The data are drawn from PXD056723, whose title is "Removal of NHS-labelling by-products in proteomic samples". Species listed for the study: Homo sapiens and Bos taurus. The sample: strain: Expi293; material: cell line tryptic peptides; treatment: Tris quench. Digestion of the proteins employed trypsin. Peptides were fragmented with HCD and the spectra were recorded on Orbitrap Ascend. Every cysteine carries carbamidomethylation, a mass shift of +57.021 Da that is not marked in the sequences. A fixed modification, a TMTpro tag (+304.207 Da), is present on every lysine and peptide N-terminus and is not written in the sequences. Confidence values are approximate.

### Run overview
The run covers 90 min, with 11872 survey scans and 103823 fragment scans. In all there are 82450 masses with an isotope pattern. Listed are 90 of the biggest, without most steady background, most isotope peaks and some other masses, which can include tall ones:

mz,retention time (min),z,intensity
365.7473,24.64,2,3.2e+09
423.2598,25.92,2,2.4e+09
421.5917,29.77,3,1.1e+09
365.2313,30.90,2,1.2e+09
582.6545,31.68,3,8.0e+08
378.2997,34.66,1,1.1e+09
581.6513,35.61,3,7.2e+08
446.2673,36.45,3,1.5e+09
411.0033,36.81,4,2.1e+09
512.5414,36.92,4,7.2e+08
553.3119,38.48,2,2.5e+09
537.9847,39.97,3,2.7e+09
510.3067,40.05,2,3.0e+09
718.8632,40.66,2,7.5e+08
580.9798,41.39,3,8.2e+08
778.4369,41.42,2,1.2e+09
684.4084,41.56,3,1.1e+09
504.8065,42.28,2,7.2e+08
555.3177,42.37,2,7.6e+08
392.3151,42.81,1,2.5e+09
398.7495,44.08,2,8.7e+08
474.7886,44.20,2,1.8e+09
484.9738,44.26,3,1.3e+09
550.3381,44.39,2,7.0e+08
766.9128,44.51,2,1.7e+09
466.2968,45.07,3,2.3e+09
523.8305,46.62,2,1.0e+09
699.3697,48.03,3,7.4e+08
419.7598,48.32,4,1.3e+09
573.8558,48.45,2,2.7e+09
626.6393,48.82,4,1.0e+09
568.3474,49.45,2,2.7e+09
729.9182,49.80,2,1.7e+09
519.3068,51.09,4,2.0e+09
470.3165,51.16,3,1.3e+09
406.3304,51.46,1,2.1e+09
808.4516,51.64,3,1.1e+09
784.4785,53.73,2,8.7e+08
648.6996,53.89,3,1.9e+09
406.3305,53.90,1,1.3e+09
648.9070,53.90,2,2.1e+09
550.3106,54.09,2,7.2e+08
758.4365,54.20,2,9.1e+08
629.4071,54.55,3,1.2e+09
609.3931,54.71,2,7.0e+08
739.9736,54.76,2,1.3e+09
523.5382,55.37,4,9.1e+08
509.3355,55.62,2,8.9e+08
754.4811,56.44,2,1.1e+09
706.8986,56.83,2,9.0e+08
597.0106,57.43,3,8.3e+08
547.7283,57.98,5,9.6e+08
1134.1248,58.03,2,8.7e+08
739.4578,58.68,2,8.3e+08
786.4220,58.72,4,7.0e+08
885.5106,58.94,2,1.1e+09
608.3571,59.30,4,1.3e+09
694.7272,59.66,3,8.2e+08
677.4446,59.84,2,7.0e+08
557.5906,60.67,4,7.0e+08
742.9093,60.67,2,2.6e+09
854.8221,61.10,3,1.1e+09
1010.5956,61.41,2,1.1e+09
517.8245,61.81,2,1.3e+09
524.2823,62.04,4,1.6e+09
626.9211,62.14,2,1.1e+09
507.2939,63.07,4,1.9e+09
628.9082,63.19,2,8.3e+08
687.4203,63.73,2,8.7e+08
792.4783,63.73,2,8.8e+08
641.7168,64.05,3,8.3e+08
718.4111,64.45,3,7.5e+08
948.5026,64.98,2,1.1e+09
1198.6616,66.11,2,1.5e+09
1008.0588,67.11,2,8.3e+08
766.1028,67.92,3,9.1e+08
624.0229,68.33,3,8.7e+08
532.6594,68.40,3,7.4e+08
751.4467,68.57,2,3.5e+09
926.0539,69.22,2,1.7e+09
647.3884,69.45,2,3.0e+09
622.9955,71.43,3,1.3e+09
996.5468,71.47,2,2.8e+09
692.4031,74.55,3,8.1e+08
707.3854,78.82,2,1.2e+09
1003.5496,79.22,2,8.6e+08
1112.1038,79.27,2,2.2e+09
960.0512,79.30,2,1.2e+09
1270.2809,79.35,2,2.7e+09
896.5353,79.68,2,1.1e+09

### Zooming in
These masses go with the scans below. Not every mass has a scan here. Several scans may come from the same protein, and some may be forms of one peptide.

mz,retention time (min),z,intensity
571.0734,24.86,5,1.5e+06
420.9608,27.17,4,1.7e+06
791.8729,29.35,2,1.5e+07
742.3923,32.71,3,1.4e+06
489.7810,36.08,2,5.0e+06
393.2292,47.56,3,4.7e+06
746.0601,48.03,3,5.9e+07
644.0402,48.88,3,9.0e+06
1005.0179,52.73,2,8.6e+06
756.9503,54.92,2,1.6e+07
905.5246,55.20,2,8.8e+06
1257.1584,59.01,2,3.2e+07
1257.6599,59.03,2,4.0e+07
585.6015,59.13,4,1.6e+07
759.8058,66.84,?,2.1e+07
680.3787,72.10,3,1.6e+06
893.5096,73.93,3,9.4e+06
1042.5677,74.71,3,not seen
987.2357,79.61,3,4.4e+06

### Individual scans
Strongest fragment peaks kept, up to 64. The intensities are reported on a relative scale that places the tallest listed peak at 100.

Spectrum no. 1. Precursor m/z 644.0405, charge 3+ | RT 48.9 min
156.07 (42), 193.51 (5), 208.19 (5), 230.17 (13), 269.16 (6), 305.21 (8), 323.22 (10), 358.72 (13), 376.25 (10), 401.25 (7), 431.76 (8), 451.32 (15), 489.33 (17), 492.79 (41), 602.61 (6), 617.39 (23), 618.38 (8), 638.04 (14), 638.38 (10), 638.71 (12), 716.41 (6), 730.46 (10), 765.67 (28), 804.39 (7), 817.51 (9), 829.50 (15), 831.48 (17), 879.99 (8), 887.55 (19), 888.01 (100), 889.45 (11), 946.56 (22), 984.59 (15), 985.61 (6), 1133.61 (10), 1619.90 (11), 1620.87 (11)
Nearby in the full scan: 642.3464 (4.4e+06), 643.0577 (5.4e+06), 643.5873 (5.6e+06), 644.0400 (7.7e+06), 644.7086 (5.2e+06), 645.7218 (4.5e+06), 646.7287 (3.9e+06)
Candidate: ALQLSEPGKEIH (almost certain)
Protein: Transmembrane protein 126A (TMEM126A, Q9H061)
Identified fragments:
156.07,y1
269.16,y2
984.59,y6
492.79,y6 2+
376.25,b1
489.33,b2
617.39,b3
730.46,b4
817.51,b5
946.56,b6
831.48,b10 2+
888.01,b11 2+
638.04,p-H2O 3+
305.21,cleaved tag

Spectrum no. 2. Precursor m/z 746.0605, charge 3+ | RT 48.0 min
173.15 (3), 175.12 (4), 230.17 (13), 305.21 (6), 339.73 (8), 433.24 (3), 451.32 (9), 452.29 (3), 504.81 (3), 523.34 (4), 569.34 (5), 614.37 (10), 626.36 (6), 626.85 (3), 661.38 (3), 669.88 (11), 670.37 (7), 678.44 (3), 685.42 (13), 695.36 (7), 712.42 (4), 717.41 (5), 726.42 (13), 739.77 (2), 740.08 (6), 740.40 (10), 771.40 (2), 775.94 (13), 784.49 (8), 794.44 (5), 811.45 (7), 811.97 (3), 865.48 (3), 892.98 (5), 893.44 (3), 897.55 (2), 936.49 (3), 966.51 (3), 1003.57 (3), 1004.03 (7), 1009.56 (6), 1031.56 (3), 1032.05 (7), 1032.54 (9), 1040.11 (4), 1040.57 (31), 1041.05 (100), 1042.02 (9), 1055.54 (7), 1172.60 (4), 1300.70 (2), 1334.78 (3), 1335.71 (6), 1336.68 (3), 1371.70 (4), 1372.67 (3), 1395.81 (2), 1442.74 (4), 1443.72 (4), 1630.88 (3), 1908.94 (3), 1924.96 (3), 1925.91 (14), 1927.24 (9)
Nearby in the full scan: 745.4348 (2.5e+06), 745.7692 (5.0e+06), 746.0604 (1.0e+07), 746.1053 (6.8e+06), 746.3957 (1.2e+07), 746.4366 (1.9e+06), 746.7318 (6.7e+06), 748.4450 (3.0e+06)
Candidate: FNEVAAQYSEDKAR (highly likely)
Protein: Peptidyl-prolyl cis-trans isomerase NIMA-interacting 4 (PIN4, Q9Y237)
Identified fragments:
175.12,y1
339.73,y3 2+
1009.56,y6
1172.60,y7
1300.70,y8
1371.70,y9
1442.74,y10
771.40,y11 2+
695.36,b3
794.44,b4
865.48,b5
936.49,b6
1443.72,b10
1031.56,b13 2+
740.40,p-NH3 3+
305.21,cleaved tag

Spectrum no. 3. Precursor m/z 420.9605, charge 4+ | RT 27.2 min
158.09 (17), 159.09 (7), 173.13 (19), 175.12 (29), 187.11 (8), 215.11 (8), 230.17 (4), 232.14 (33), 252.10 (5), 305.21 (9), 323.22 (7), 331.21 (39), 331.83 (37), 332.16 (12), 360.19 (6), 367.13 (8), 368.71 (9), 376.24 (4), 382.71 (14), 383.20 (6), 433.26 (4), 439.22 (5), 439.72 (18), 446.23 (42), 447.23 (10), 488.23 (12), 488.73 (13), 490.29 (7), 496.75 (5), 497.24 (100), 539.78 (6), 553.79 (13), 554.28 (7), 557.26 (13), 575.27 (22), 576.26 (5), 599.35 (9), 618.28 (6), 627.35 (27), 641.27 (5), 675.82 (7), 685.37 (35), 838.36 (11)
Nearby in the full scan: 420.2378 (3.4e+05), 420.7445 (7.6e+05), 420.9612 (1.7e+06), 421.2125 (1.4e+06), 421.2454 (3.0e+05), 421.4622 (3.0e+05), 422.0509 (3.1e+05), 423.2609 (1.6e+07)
Candidate: AGGHHNDLEDVGR (almost certain)
Protein: Alanine--tRNA ligase, mitochondrial (AARS2, Q5JTZ9)
Identified fragments:
175.12,y1
232.14,y2
331.21,y3
446.23,y4
575.27,y5
433.26,b2
490.29,b3
627.35,b4
382.71,b5 2+
439.72,b6 2+
497.24,b7 2+
331.83,b7 3+
553.79,b8 2+
675.82,b10 2+
158.09,y1-NH3
215.11,y4-NH3 2+
557.26,y5-H2O
488.23,b7-H2O 2+
488.73,b7-NH3 2+
367.13,internal HND
305.21,cleaved tag

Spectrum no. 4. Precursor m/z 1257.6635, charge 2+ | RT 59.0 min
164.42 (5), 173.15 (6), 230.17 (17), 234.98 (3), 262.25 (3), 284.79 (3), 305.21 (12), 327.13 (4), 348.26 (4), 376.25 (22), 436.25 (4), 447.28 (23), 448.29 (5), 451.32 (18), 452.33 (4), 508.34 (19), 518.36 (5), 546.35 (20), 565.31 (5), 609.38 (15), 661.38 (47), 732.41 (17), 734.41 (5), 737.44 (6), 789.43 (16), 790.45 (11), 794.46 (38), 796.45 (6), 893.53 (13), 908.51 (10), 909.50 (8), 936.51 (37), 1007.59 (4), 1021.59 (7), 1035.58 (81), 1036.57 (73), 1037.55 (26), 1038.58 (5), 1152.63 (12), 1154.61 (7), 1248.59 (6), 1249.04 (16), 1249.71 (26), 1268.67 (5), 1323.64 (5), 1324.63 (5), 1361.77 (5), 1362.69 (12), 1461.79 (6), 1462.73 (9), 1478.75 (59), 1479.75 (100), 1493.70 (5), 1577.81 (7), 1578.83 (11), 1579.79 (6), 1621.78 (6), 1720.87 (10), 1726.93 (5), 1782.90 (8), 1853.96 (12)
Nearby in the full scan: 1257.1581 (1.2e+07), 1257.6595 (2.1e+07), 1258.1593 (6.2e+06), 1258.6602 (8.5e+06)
Candidate: AAVDAGFVPN[Deamidated]DMQVGQTGK (about even); else AAVDAGFVPNDMQVGQTGK via the M+1 peak (less likely)
Protein: Electron transfer flavoprotein subunit alpha, mitochondrial (ETFA, P13804), if the peptide is right
Identified fragments for the leading candidate:
451.32,y1
508.34,y2
609.38,y3
737.44,y4
794.46,y5
893.53,y6
1021.59,y7
1152.63,y8
1479.75,y11
1578.83,y12
1782.90,y14
1853.96,y15
376.25,b1
447.28,b2
546.35,b3
661.38,b4
732.41,b5
789.43,b6
936.51,b7
1035.58,b8
1362.69,b11
1493.70,b12
1621.78,b13
1720.87,b14
1462.73,y11-NH3
348.26,a1
518.36,a3
908.51,a7

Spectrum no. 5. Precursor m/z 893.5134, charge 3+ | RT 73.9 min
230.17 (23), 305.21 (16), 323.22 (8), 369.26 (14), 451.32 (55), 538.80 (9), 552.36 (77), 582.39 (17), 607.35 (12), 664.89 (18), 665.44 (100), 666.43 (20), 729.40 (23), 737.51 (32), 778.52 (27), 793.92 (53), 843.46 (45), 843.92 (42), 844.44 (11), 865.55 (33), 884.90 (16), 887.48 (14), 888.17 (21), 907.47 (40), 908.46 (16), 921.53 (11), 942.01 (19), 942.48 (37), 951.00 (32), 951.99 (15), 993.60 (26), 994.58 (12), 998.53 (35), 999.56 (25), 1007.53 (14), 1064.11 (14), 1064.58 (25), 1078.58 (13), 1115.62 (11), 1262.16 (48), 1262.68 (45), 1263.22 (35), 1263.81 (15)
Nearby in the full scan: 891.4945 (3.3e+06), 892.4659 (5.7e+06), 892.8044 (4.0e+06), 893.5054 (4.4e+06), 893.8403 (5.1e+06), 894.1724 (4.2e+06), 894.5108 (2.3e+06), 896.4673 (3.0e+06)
Candidate: KPTFMDEEVQSILTK (highly likely)
Protein: Small ribosomal subunit protein mS22 (MRPS22, P82650)
Identified fragments:
451.32,y1
552.36,y2
665.44,y3
778.52,y4
865.55,y5
993.60,y6
737.51,b1
369.26,b1 2+
607.35,b5 2+
664.89,b6 2+
729.40,b7 2+
793.92,b8 2+
843.46,b9 2+
907.47,b10 2+
951.00,b11 2+
1007.53,b12 2+
942.01,b11-H2O 2+
942.48,b11-NH3 2+
998.53,b12-H2O 2+
305.21,cleaved tag

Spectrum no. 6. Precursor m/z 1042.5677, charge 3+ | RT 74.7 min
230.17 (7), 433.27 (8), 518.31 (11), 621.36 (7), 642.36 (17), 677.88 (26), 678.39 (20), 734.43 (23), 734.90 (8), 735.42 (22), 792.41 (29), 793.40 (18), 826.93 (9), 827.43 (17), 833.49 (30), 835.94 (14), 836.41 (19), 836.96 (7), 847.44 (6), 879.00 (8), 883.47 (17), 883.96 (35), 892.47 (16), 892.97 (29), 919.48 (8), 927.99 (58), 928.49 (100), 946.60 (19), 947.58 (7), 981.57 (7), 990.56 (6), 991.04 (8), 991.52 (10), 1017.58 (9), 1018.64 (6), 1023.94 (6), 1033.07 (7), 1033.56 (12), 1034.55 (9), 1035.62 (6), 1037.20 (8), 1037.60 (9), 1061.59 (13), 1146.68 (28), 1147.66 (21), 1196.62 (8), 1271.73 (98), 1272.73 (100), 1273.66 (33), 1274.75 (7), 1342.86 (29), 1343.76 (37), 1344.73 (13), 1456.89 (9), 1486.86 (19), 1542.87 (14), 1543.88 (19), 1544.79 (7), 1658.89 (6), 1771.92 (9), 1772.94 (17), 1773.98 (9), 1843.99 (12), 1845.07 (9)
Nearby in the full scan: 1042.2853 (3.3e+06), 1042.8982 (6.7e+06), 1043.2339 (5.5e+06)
Candidate: QSTLVIAEHANDSLAPITLNTITAATR (almost certain)
Protein: Electron transfer flavoprotein subunit alpha, mitochondrial (ETFA, P13804)
Identified fragments:
1061.59,y10
1271.73,y12
1542.87,y15
1771.92,y17
1196.62,y23 2+
433.27,b1
621.36,b3
734.43,b4
833.49,b5
946.60,b6
1146.68,b8
642.36,b9 2+
677.88,b10 2+
734.90,b11 2+
792.41,b12 2+
835.94,b13 2+
892.47,b14 2+
927.99,b15 2+
1033.07,b17 2+
826.93,b13-H2O 2+
827.43,b13-NH3 2+
883.47,b14-H2O 2+
883.96,b14-NH3 2+
919.48,b15-NH3 2+
892.97,b14 2+ 13C
928.49,b15 2+ 13C
1033.56,b17 2+ 13C
1272.73,y12 13C
1543.88,y15 13C

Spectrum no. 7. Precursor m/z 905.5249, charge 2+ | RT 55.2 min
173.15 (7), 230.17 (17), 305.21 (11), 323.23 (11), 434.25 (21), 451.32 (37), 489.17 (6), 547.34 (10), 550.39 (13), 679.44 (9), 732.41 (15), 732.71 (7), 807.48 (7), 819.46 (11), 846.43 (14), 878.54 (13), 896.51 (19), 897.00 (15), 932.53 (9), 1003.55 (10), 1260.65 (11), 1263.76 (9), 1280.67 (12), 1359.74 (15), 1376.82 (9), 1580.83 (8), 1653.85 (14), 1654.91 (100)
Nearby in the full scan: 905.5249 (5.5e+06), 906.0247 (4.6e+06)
Candidate: ELGQSLAQEVK (almost certain)
Protein: Alanine--tRNA ligase, mitochondrial (AARS2, Q5JTZ9)
Identified fragments:
451.32,y1
550.39,y2
679.44,y3
807.48,y4
878.54,y5
1376.82,y10
434.25,b1
547.34,b2
732.41,b4
819.46,b5
932.53,b6
1260.65,b9
1359.74,b10
896.51,p-H2O 2+
305.21,cleaved tag

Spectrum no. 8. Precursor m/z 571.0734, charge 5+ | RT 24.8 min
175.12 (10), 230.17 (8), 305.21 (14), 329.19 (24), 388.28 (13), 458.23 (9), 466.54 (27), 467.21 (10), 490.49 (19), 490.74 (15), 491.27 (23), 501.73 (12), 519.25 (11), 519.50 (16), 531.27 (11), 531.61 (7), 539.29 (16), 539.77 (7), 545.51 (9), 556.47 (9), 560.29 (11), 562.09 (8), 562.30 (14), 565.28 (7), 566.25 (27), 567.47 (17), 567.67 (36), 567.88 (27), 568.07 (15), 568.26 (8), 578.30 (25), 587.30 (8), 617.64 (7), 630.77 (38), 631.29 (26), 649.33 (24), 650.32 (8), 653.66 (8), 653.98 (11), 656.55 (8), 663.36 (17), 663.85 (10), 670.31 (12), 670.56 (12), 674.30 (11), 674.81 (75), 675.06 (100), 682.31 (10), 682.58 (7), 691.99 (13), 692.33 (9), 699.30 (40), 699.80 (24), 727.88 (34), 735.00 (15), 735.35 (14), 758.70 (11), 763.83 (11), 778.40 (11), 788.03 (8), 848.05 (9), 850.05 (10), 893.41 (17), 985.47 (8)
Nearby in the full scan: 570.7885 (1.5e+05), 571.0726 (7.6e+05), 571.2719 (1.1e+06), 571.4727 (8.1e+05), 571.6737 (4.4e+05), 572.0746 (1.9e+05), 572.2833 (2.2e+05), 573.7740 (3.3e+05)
Candidate: GESAEDKEHEEGRDSEEGPR (almost certain)
Protein: Hepatoma-derived growth factor-related protein 2 (HDGFL2, Q7Z4V5)
Identified fragments:
175.12,y1
329.19,y3
458.23,y4
674.30,y6
501.73,y9 2+
566.25,y10 2+
630.77,y11 2+
699.30,y12 2+
466.54,y12 3+
763.83,y13 2+
653.66,y14 3+
691.99,y15 3+
735.00,y16 3+
758.70,y17 3+
491.27,b2
578.30,b3
649.33,b4
778.40,b5
893.41,b6
663.36,b7 2+
727.88,b8 2+
531.27,b9 3+
560.29,b3-H2O
567.47,p-H2O 5+
567.67,p-NH3 5+
305.21,cleaved tag
567.88,p-NH3 5+ 13C
568.07,p-NH3 5+ 13C2

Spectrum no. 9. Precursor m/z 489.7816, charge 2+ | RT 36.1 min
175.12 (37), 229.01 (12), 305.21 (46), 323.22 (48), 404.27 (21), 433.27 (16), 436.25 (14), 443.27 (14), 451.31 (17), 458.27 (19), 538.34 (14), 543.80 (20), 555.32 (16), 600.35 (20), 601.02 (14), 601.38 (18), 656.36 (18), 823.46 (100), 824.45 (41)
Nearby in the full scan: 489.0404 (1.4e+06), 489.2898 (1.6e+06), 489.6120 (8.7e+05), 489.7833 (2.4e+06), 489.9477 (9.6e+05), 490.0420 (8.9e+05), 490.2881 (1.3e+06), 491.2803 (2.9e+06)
Candidate: no reliable match

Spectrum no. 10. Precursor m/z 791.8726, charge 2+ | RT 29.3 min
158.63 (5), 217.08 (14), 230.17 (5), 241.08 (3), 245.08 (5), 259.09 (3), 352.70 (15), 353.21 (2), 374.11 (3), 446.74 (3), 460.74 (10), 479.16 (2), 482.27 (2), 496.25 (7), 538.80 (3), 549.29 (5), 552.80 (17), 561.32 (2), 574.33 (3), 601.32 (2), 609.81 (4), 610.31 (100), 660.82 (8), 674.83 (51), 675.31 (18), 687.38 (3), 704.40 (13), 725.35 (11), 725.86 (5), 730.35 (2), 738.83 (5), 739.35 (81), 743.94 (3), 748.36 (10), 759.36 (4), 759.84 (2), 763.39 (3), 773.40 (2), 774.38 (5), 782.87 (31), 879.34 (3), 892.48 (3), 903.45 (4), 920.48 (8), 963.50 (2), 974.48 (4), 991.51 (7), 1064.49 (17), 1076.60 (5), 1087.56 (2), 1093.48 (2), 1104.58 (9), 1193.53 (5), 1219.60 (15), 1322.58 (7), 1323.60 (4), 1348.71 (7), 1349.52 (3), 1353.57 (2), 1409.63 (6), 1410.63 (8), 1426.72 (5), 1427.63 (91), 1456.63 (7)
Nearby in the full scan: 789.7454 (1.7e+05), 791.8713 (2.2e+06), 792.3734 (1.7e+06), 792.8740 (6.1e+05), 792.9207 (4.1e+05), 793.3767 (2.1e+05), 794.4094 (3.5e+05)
Candidate: ARGDSEALDEES (almost certain)
Protein: Hepatoma-derived growth factor-related protein 2 (HDGFL2, Q7Z4V5)
Identified fragments:
479.16,y4
879.34,y8
704.40,b4
920.48,b6
460.74,b6 2+
991.51,b7
496.25,b7 2+
1104.58,b8
552.80,b8 2+
1219.60,b9
610.31,b9 2+
674.83,b10 2+
739.35,b11 2+
217.08,y2-H2O
687.38,b4-NH3
773.40,b5-H2O
903.45,b6-NH3
974.48,b7-NH3
1087.56,b8-NH3
730.35,b11-H2O 2+
892.48,a6
963.50,a7
782.87,p-H2O 2+
241.08,internal EE-H2O
245.08,internal DE
259.09,internal EE
374.11,internal DEE

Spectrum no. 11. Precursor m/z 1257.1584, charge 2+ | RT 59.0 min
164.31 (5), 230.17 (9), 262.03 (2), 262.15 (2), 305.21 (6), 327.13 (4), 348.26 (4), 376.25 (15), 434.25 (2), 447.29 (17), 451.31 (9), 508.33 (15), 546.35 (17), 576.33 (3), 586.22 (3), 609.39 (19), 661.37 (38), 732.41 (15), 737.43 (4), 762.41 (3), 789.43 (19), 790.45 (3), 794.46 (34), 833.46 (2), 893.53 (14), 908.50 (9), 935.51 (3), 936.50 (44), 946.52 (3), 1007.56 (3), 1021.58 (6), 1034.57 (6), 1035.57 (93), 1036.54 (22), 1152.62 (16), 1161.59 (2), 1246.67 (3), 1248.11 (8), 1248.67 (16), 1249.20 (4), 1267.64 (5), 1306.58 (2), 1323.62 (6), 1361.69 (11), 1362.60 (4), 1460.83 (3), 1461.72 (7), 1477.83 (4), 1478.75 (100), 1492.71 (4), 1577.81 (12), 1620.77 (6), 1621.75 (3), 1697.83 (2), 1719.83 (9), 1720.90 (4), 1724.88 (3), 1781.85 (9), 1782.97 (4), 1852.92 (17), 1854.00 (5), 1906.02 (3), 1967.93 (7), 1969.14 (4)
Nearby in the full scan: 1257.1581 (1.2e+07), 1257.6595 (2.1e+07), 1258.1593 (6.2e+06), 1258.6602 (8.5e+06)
Candidate: AAVDAGFVPNDMQVGQTGK (almost certain)
Protein: Electron transfer flavoprotein subunit alpha, mitochondrial (ETFA, P13804)
Identified fragments:
451.31,y1
508.33,y2
609.39,y3
737.43,y4
794.46,y5
893.53,y6
1021.58,y7
1152.62,y8
1267.64,y9
1478.75,y11
1577.81,y12
789.43,y12 2+
1724.88,y13
1852.92,y15
1967.93,y16
376.25,b1
447.29,b2
546.35,b3
661.37,b4
732.41,b5
936.50,b7
1035.57,b8
1246.67,b10
1361.69,b11
1492.71,b12
1620.77,b13
1719.83,b14
1461.72,y11-NH3
348.26,a1
908.50,a7
1248.67,p-NH3 2+
327.13,internal PND
586.22,internal PNDMQ
305.21,cleaved tag

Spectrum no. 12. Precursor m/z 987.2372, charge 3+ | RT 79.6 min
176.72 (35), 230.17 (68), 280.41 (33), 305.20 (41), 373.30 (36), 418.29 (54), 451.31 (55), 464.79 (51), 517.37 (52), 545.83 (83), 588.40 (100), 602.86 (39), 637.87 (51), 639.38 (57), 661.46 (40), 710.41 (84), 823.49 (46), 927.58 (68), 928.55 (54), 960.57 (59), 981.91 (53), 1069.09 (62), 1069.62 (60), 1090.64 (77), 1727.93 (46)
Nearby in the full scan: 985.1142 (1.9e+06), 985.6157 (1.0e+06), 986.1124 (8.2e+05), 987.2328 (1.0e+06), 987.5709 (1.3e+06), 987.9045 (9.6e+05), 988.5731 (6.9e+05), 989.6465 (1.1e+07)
Candidate: IVAPELYIAVGISGAIQHLAGMK (highly likely)
Protein: Electron transfer flavoprotein subunit alpha, mitochondrial (ETFA, P13804)
Identified fragments:
451.31,y1
639.38,y3
710.41,y4
823.49,y5
960.57,y6
418.29,b1
517.37,b2
588.40,b3
927.58,b6
1090.64,b7
1069.09,b18 2+

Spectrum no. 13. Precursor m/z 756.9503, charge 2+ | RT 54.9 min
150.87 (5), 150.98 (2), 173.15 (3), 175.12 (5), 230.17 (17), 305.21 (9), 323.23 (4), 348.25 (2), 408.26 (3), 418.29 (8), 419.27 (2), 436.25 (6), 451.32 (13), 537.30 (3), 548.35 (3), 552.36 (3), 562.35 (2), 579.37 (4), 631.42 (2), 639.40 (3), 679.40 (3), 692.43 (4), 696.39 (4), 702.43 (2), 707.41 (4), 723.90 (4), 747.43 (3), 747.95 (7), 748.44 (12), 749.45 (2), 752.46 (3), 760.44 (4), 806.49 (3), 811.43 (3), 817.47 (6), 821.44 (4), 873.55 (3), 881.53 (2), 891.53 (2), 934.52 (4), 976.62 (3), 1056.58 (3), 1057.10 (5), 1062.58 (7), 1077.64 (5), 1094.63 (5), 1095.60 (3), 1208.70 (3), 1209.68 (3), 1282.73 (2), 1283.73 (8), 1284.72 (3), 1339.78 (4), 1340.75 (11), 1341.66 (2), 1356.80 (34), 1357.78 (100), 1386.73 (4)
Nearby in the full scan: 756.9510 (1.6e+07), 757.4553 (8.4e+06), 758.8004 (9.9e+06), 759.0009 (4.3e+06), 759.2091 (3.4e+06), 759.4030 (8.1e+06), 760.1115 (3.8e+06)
Candidate: MTGLNLQK (almost certain)
Protein: Small ribosomal subunit protein mS22 (MRPS22, P82650)
Identified fragments:
451.32,y1
579.37,y2
806.49,y4
976.62,y6
1077.64,y7
436.25,b1
537.30,b2
707.41,b4
821.44,b5
934.52,b6
1062.58,b7
562.35,y2-NH3
408.26,a1
747.95,p-H2O 2+
748.44,p-NH3 2+
305.21,cleaved tag

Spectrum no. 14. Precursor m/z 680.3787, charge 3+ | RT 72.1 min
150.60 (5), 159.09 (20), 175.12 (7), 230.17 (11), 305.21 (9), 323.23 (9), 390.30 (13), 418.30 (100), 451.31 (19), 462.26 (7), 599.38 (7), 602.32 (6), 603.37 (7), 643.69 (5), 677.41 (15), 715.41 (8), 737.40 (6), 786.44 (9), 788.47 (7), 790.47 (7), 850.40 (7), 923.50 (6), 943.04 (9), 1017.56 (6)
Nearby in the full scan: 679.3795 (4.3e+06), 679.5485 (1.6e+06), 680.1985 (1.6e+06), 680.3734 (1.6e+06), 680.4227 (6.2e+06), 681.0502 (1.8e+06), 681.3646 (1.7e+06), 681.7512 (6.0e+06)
Candidate: QGLWLDVHALGELQR (almost certain)
Protein: Alanine--tRNA ligase, mitochondrial (AARS2, Q5JTZ9)
Identified fragments:
175.12,y1
602.32,y5
715.41,y6
786.44,y7
923.50,y8
462.26,y8 2+
603.37,b3
1017.56,b6
159.09,imm W
305.21,cleaved tag

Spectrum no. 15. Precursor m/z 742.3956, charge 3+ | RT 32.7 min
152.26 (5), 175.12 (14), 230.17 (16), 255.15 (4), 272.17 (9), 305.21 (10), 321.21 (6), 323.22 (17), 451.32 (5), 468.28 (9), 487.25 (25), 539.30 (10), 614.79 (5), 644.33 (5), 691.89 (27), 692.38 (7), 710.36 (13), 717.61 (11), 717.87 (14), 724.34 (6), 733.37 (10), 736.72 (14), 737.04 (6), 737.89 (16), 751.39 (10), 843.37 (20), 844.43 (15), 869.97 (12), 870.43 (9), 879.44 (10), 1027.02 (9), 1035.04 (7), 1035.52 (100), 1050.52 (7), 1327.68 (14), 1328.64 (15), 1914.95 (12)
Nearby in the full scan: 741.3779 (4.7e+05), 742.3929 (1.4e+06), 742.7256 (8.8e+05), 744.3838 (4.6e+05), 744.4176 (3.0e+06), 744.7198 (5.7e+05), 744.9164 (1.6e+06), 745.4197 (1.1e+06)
Candidate: YAPDKQAPGSDSQPR (highly likely)
Protein: Sphingomyelin phosphodiesterase 4 (SMPD4, Q9NXE4)
Identified fragments:
175.12,y1
272.17,y2
487.25,y4
737.89,y11 2+
879.44,y14 2+
468.28,b1
539.30,b2
751.39,b4
691.89,b7 2+
869.97,b11 2+
255.15,y2-NH3
870.43,y14-H2O 2+
733.37,b4-H2O
736.72,p-NH3 3+
305.21,cleaved tag

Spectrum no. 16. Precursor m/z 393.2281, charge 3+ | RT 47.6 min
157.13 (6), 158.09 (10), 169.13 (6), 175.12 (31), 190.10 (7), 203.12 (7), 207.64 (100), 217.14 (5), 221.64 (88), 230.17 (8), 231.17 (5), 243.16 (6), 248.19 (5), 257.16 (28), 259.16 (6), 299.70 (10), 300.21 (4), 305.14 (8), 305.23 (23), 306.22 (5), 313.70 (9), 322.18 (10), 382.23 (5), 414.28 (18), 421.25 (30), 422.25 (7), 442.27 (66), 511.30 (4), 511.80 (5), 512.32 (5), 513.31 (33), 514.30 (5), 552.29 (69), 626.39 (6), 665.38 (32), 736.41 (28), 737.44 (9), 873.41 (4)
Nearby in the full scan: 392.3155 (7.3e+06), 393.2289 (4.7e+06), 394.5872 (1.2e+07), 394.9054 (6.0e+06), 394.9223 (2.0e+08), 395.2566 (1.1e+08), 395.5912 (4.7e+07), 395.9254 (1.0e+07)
Candidate: HALMVFR (almost certain)
Protein: Sphingomyelin phosphodiesterase 4 (SMPD4, Q9NXE4)
Identified fragments:
175.12,y1
322.18,y2
421.25,y3
552.29,y4
665.38,y5
736.41,y6
442.27,b1
221.64,b1 2+
513.31,b2
257.16,b2 2+
626.39,b3
313.70,b3 2+
158.09,y1-NH3
414.28,a1

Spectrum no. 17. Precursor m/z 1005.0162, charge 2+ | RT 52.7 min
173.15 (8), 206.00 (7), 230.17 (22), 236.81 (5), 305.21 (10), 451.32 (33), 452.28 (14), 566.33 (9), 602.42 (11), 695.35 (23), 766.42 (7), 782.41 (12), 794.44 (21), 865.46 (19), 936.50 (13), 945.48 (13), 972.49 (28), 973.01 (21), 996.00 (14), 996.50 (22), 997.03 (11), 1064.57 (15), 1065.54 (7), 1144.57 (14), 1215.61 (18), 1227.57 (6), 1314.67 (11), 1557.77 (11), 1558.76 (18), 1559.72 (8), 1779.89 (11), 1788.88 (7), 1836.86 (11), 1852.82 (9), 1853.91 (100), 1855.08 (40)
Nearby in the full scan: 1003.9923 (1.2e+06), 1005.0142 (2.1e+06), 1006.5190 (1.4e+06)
Compared with scan 2, this peptide measures about 227.14 Da lighter. Shared peaks include scan 2's b4, b5 and b6. Moved by the same mass: that scan's y6 to 782.41 (y4 here), y9 to 1144.57 (y7 here), y10 to 1215.61 (y8 here).
Candidate: FNEVAAQYSEDK (almost certain)
Protein: Peptidyl-prolyl cis-trans isomerase NIMA-interacting 4 (PIN4, Q9Y237)
Identified fragments:
451.32,y1
782.41,y4
945.48,y5
1144.57,y7
1215.61,y8
1557.77,y11
452.28,b1
566.33,b2
794.44,b4
865.46,b5
936.50,b6
1064.57,b7
1314.67,b9
1558.76,b11
996.50,p-NH3 2+

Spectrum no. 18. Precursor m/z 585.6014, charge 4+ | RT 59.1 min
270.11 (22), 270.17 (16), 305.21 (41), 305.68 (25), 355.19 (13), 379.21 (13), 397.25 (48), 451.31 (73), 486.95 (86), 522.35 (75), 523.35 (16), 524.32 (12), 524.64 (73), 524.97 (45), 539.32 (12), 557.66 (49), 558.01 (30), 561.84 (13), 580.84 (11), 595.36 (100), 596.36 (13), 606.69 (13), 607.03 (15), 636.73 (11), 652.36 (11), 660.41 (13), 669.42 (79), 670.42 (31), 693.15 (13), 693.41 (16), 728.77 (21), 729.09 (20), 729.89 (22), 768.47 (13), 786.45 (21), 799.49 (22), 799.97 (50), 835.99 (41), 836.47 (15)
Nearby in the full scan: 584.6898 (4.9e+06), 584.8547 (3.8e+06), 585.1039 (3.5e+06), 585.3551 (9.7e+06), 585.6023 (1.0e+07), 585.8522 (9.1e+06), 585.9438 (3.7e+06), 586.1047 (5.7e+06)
Candidate: PHAFKPGDLVFAK (almost certain)
Protein: Hepatoma-derived growth factor-related protein 2 (HDGFL2, Q7Z4V5)
Identified fragments:
451.31,y1
522.35,y2
669.42,y3
539.32,b2
270.17,b2 2+
305.68,b3 2+
595.36,b5 2+
397.25,b5 3+
486.95,b8 3+
786.45,b9 2+
524.64,b9 3+
835.99,b10 2+
557.66,b10 3+
606.69,b11 3+
270.11,internal PGD
305.21,cleaved tag

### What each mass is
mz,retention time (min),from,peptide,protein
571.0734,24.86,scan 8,GESAEDKEHEEGRDSEEGPR,HDGFL2
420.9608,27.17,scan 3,AGGHHNDLEDVGR,AARS2
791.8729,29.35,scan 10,ARGDSEALDEES,HDGFL2
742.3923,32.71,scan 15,YAPDKQAPGSDSQPR,SMPD4
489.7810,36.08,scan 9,no label,-
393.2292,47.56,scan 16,HALMVFR,SMPD4
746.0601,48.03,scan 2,FNEVAAQYSEDKAR,PIN4
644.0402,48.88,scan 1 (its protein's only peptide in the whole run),ALQLSEPGKEIH,TMEM126A (rests on one peptide)
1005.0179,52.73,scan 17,FNEVAAQYSEDK,PIN4
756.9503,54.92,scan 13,MTGLNLQK,MRPS22
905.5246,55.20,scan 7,ELGQSLAQEVK,AARS2
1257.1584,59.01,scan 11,AAVDAGFVPNDMQVGQTGK,ETFA
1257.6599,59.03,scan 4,AAVDAGFVPN[Deamidated]DMQVGQTGK (uncertain),"ETFA, if the peptide is right"
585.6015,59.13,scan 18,PHAFKPGDLVFAK,HDGFL2
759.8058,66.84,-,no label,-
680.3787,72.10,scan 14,QGLWLDVHALGELQR,AARS2
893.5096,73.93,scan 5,KPTFMDEEVQSILTK,MRPS22
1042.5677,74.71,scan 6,QSTLVIAEHANDSLAPITLNTITAATR,ETFA
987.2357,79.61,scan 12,IVAPELYIAVGISGAIQHLAGMK,ETFA

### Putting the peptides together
- Scans 2 and 17: 2 peptides of Peptidyl-prolyl cis-trans isomerase NIMA-interacting 4 (PIN4, Q9Y237). These scans cover residues 64-77 of its 131 residues.
- Scans 3, 7 and 14: 3 peptides of Alanine--tRNA ligase, mitochondrial (AARS2, Q5JTZ9). These scans cover residues 111-123, 490-504 and 791-801 of its 985 residues.
- Scans 5 and 13: 2 peptides of Small ribosomal subunit protein mS22 (MRPS22, P82650). These scans cover residues 67-89 of its 360 residues.
- Scans 6, 11 and 12: 3 peptides of Electron transfer flavoprotein subunit alpha, mitochondrial (ETFA, P13804). These scans cover residues 20-46 and 250-291 of its 333 residues. Scan 4 may belong here too.
- Scans 8, 10 and 18: 3 peptides of Hepatoma-derived growth factor-related protein 2 (HDGFL2, Q7Z4V5). These scans cover residues 2-14, 611-630 and 660-671 of its 671 residues.
- Scans 15 and 16: 2 peptides of Sphingomyelin phosphodiesterase 4 (SMPD4, Q9NXE4). These scans cover residues 449-463 and 501-507 of its 866 residues.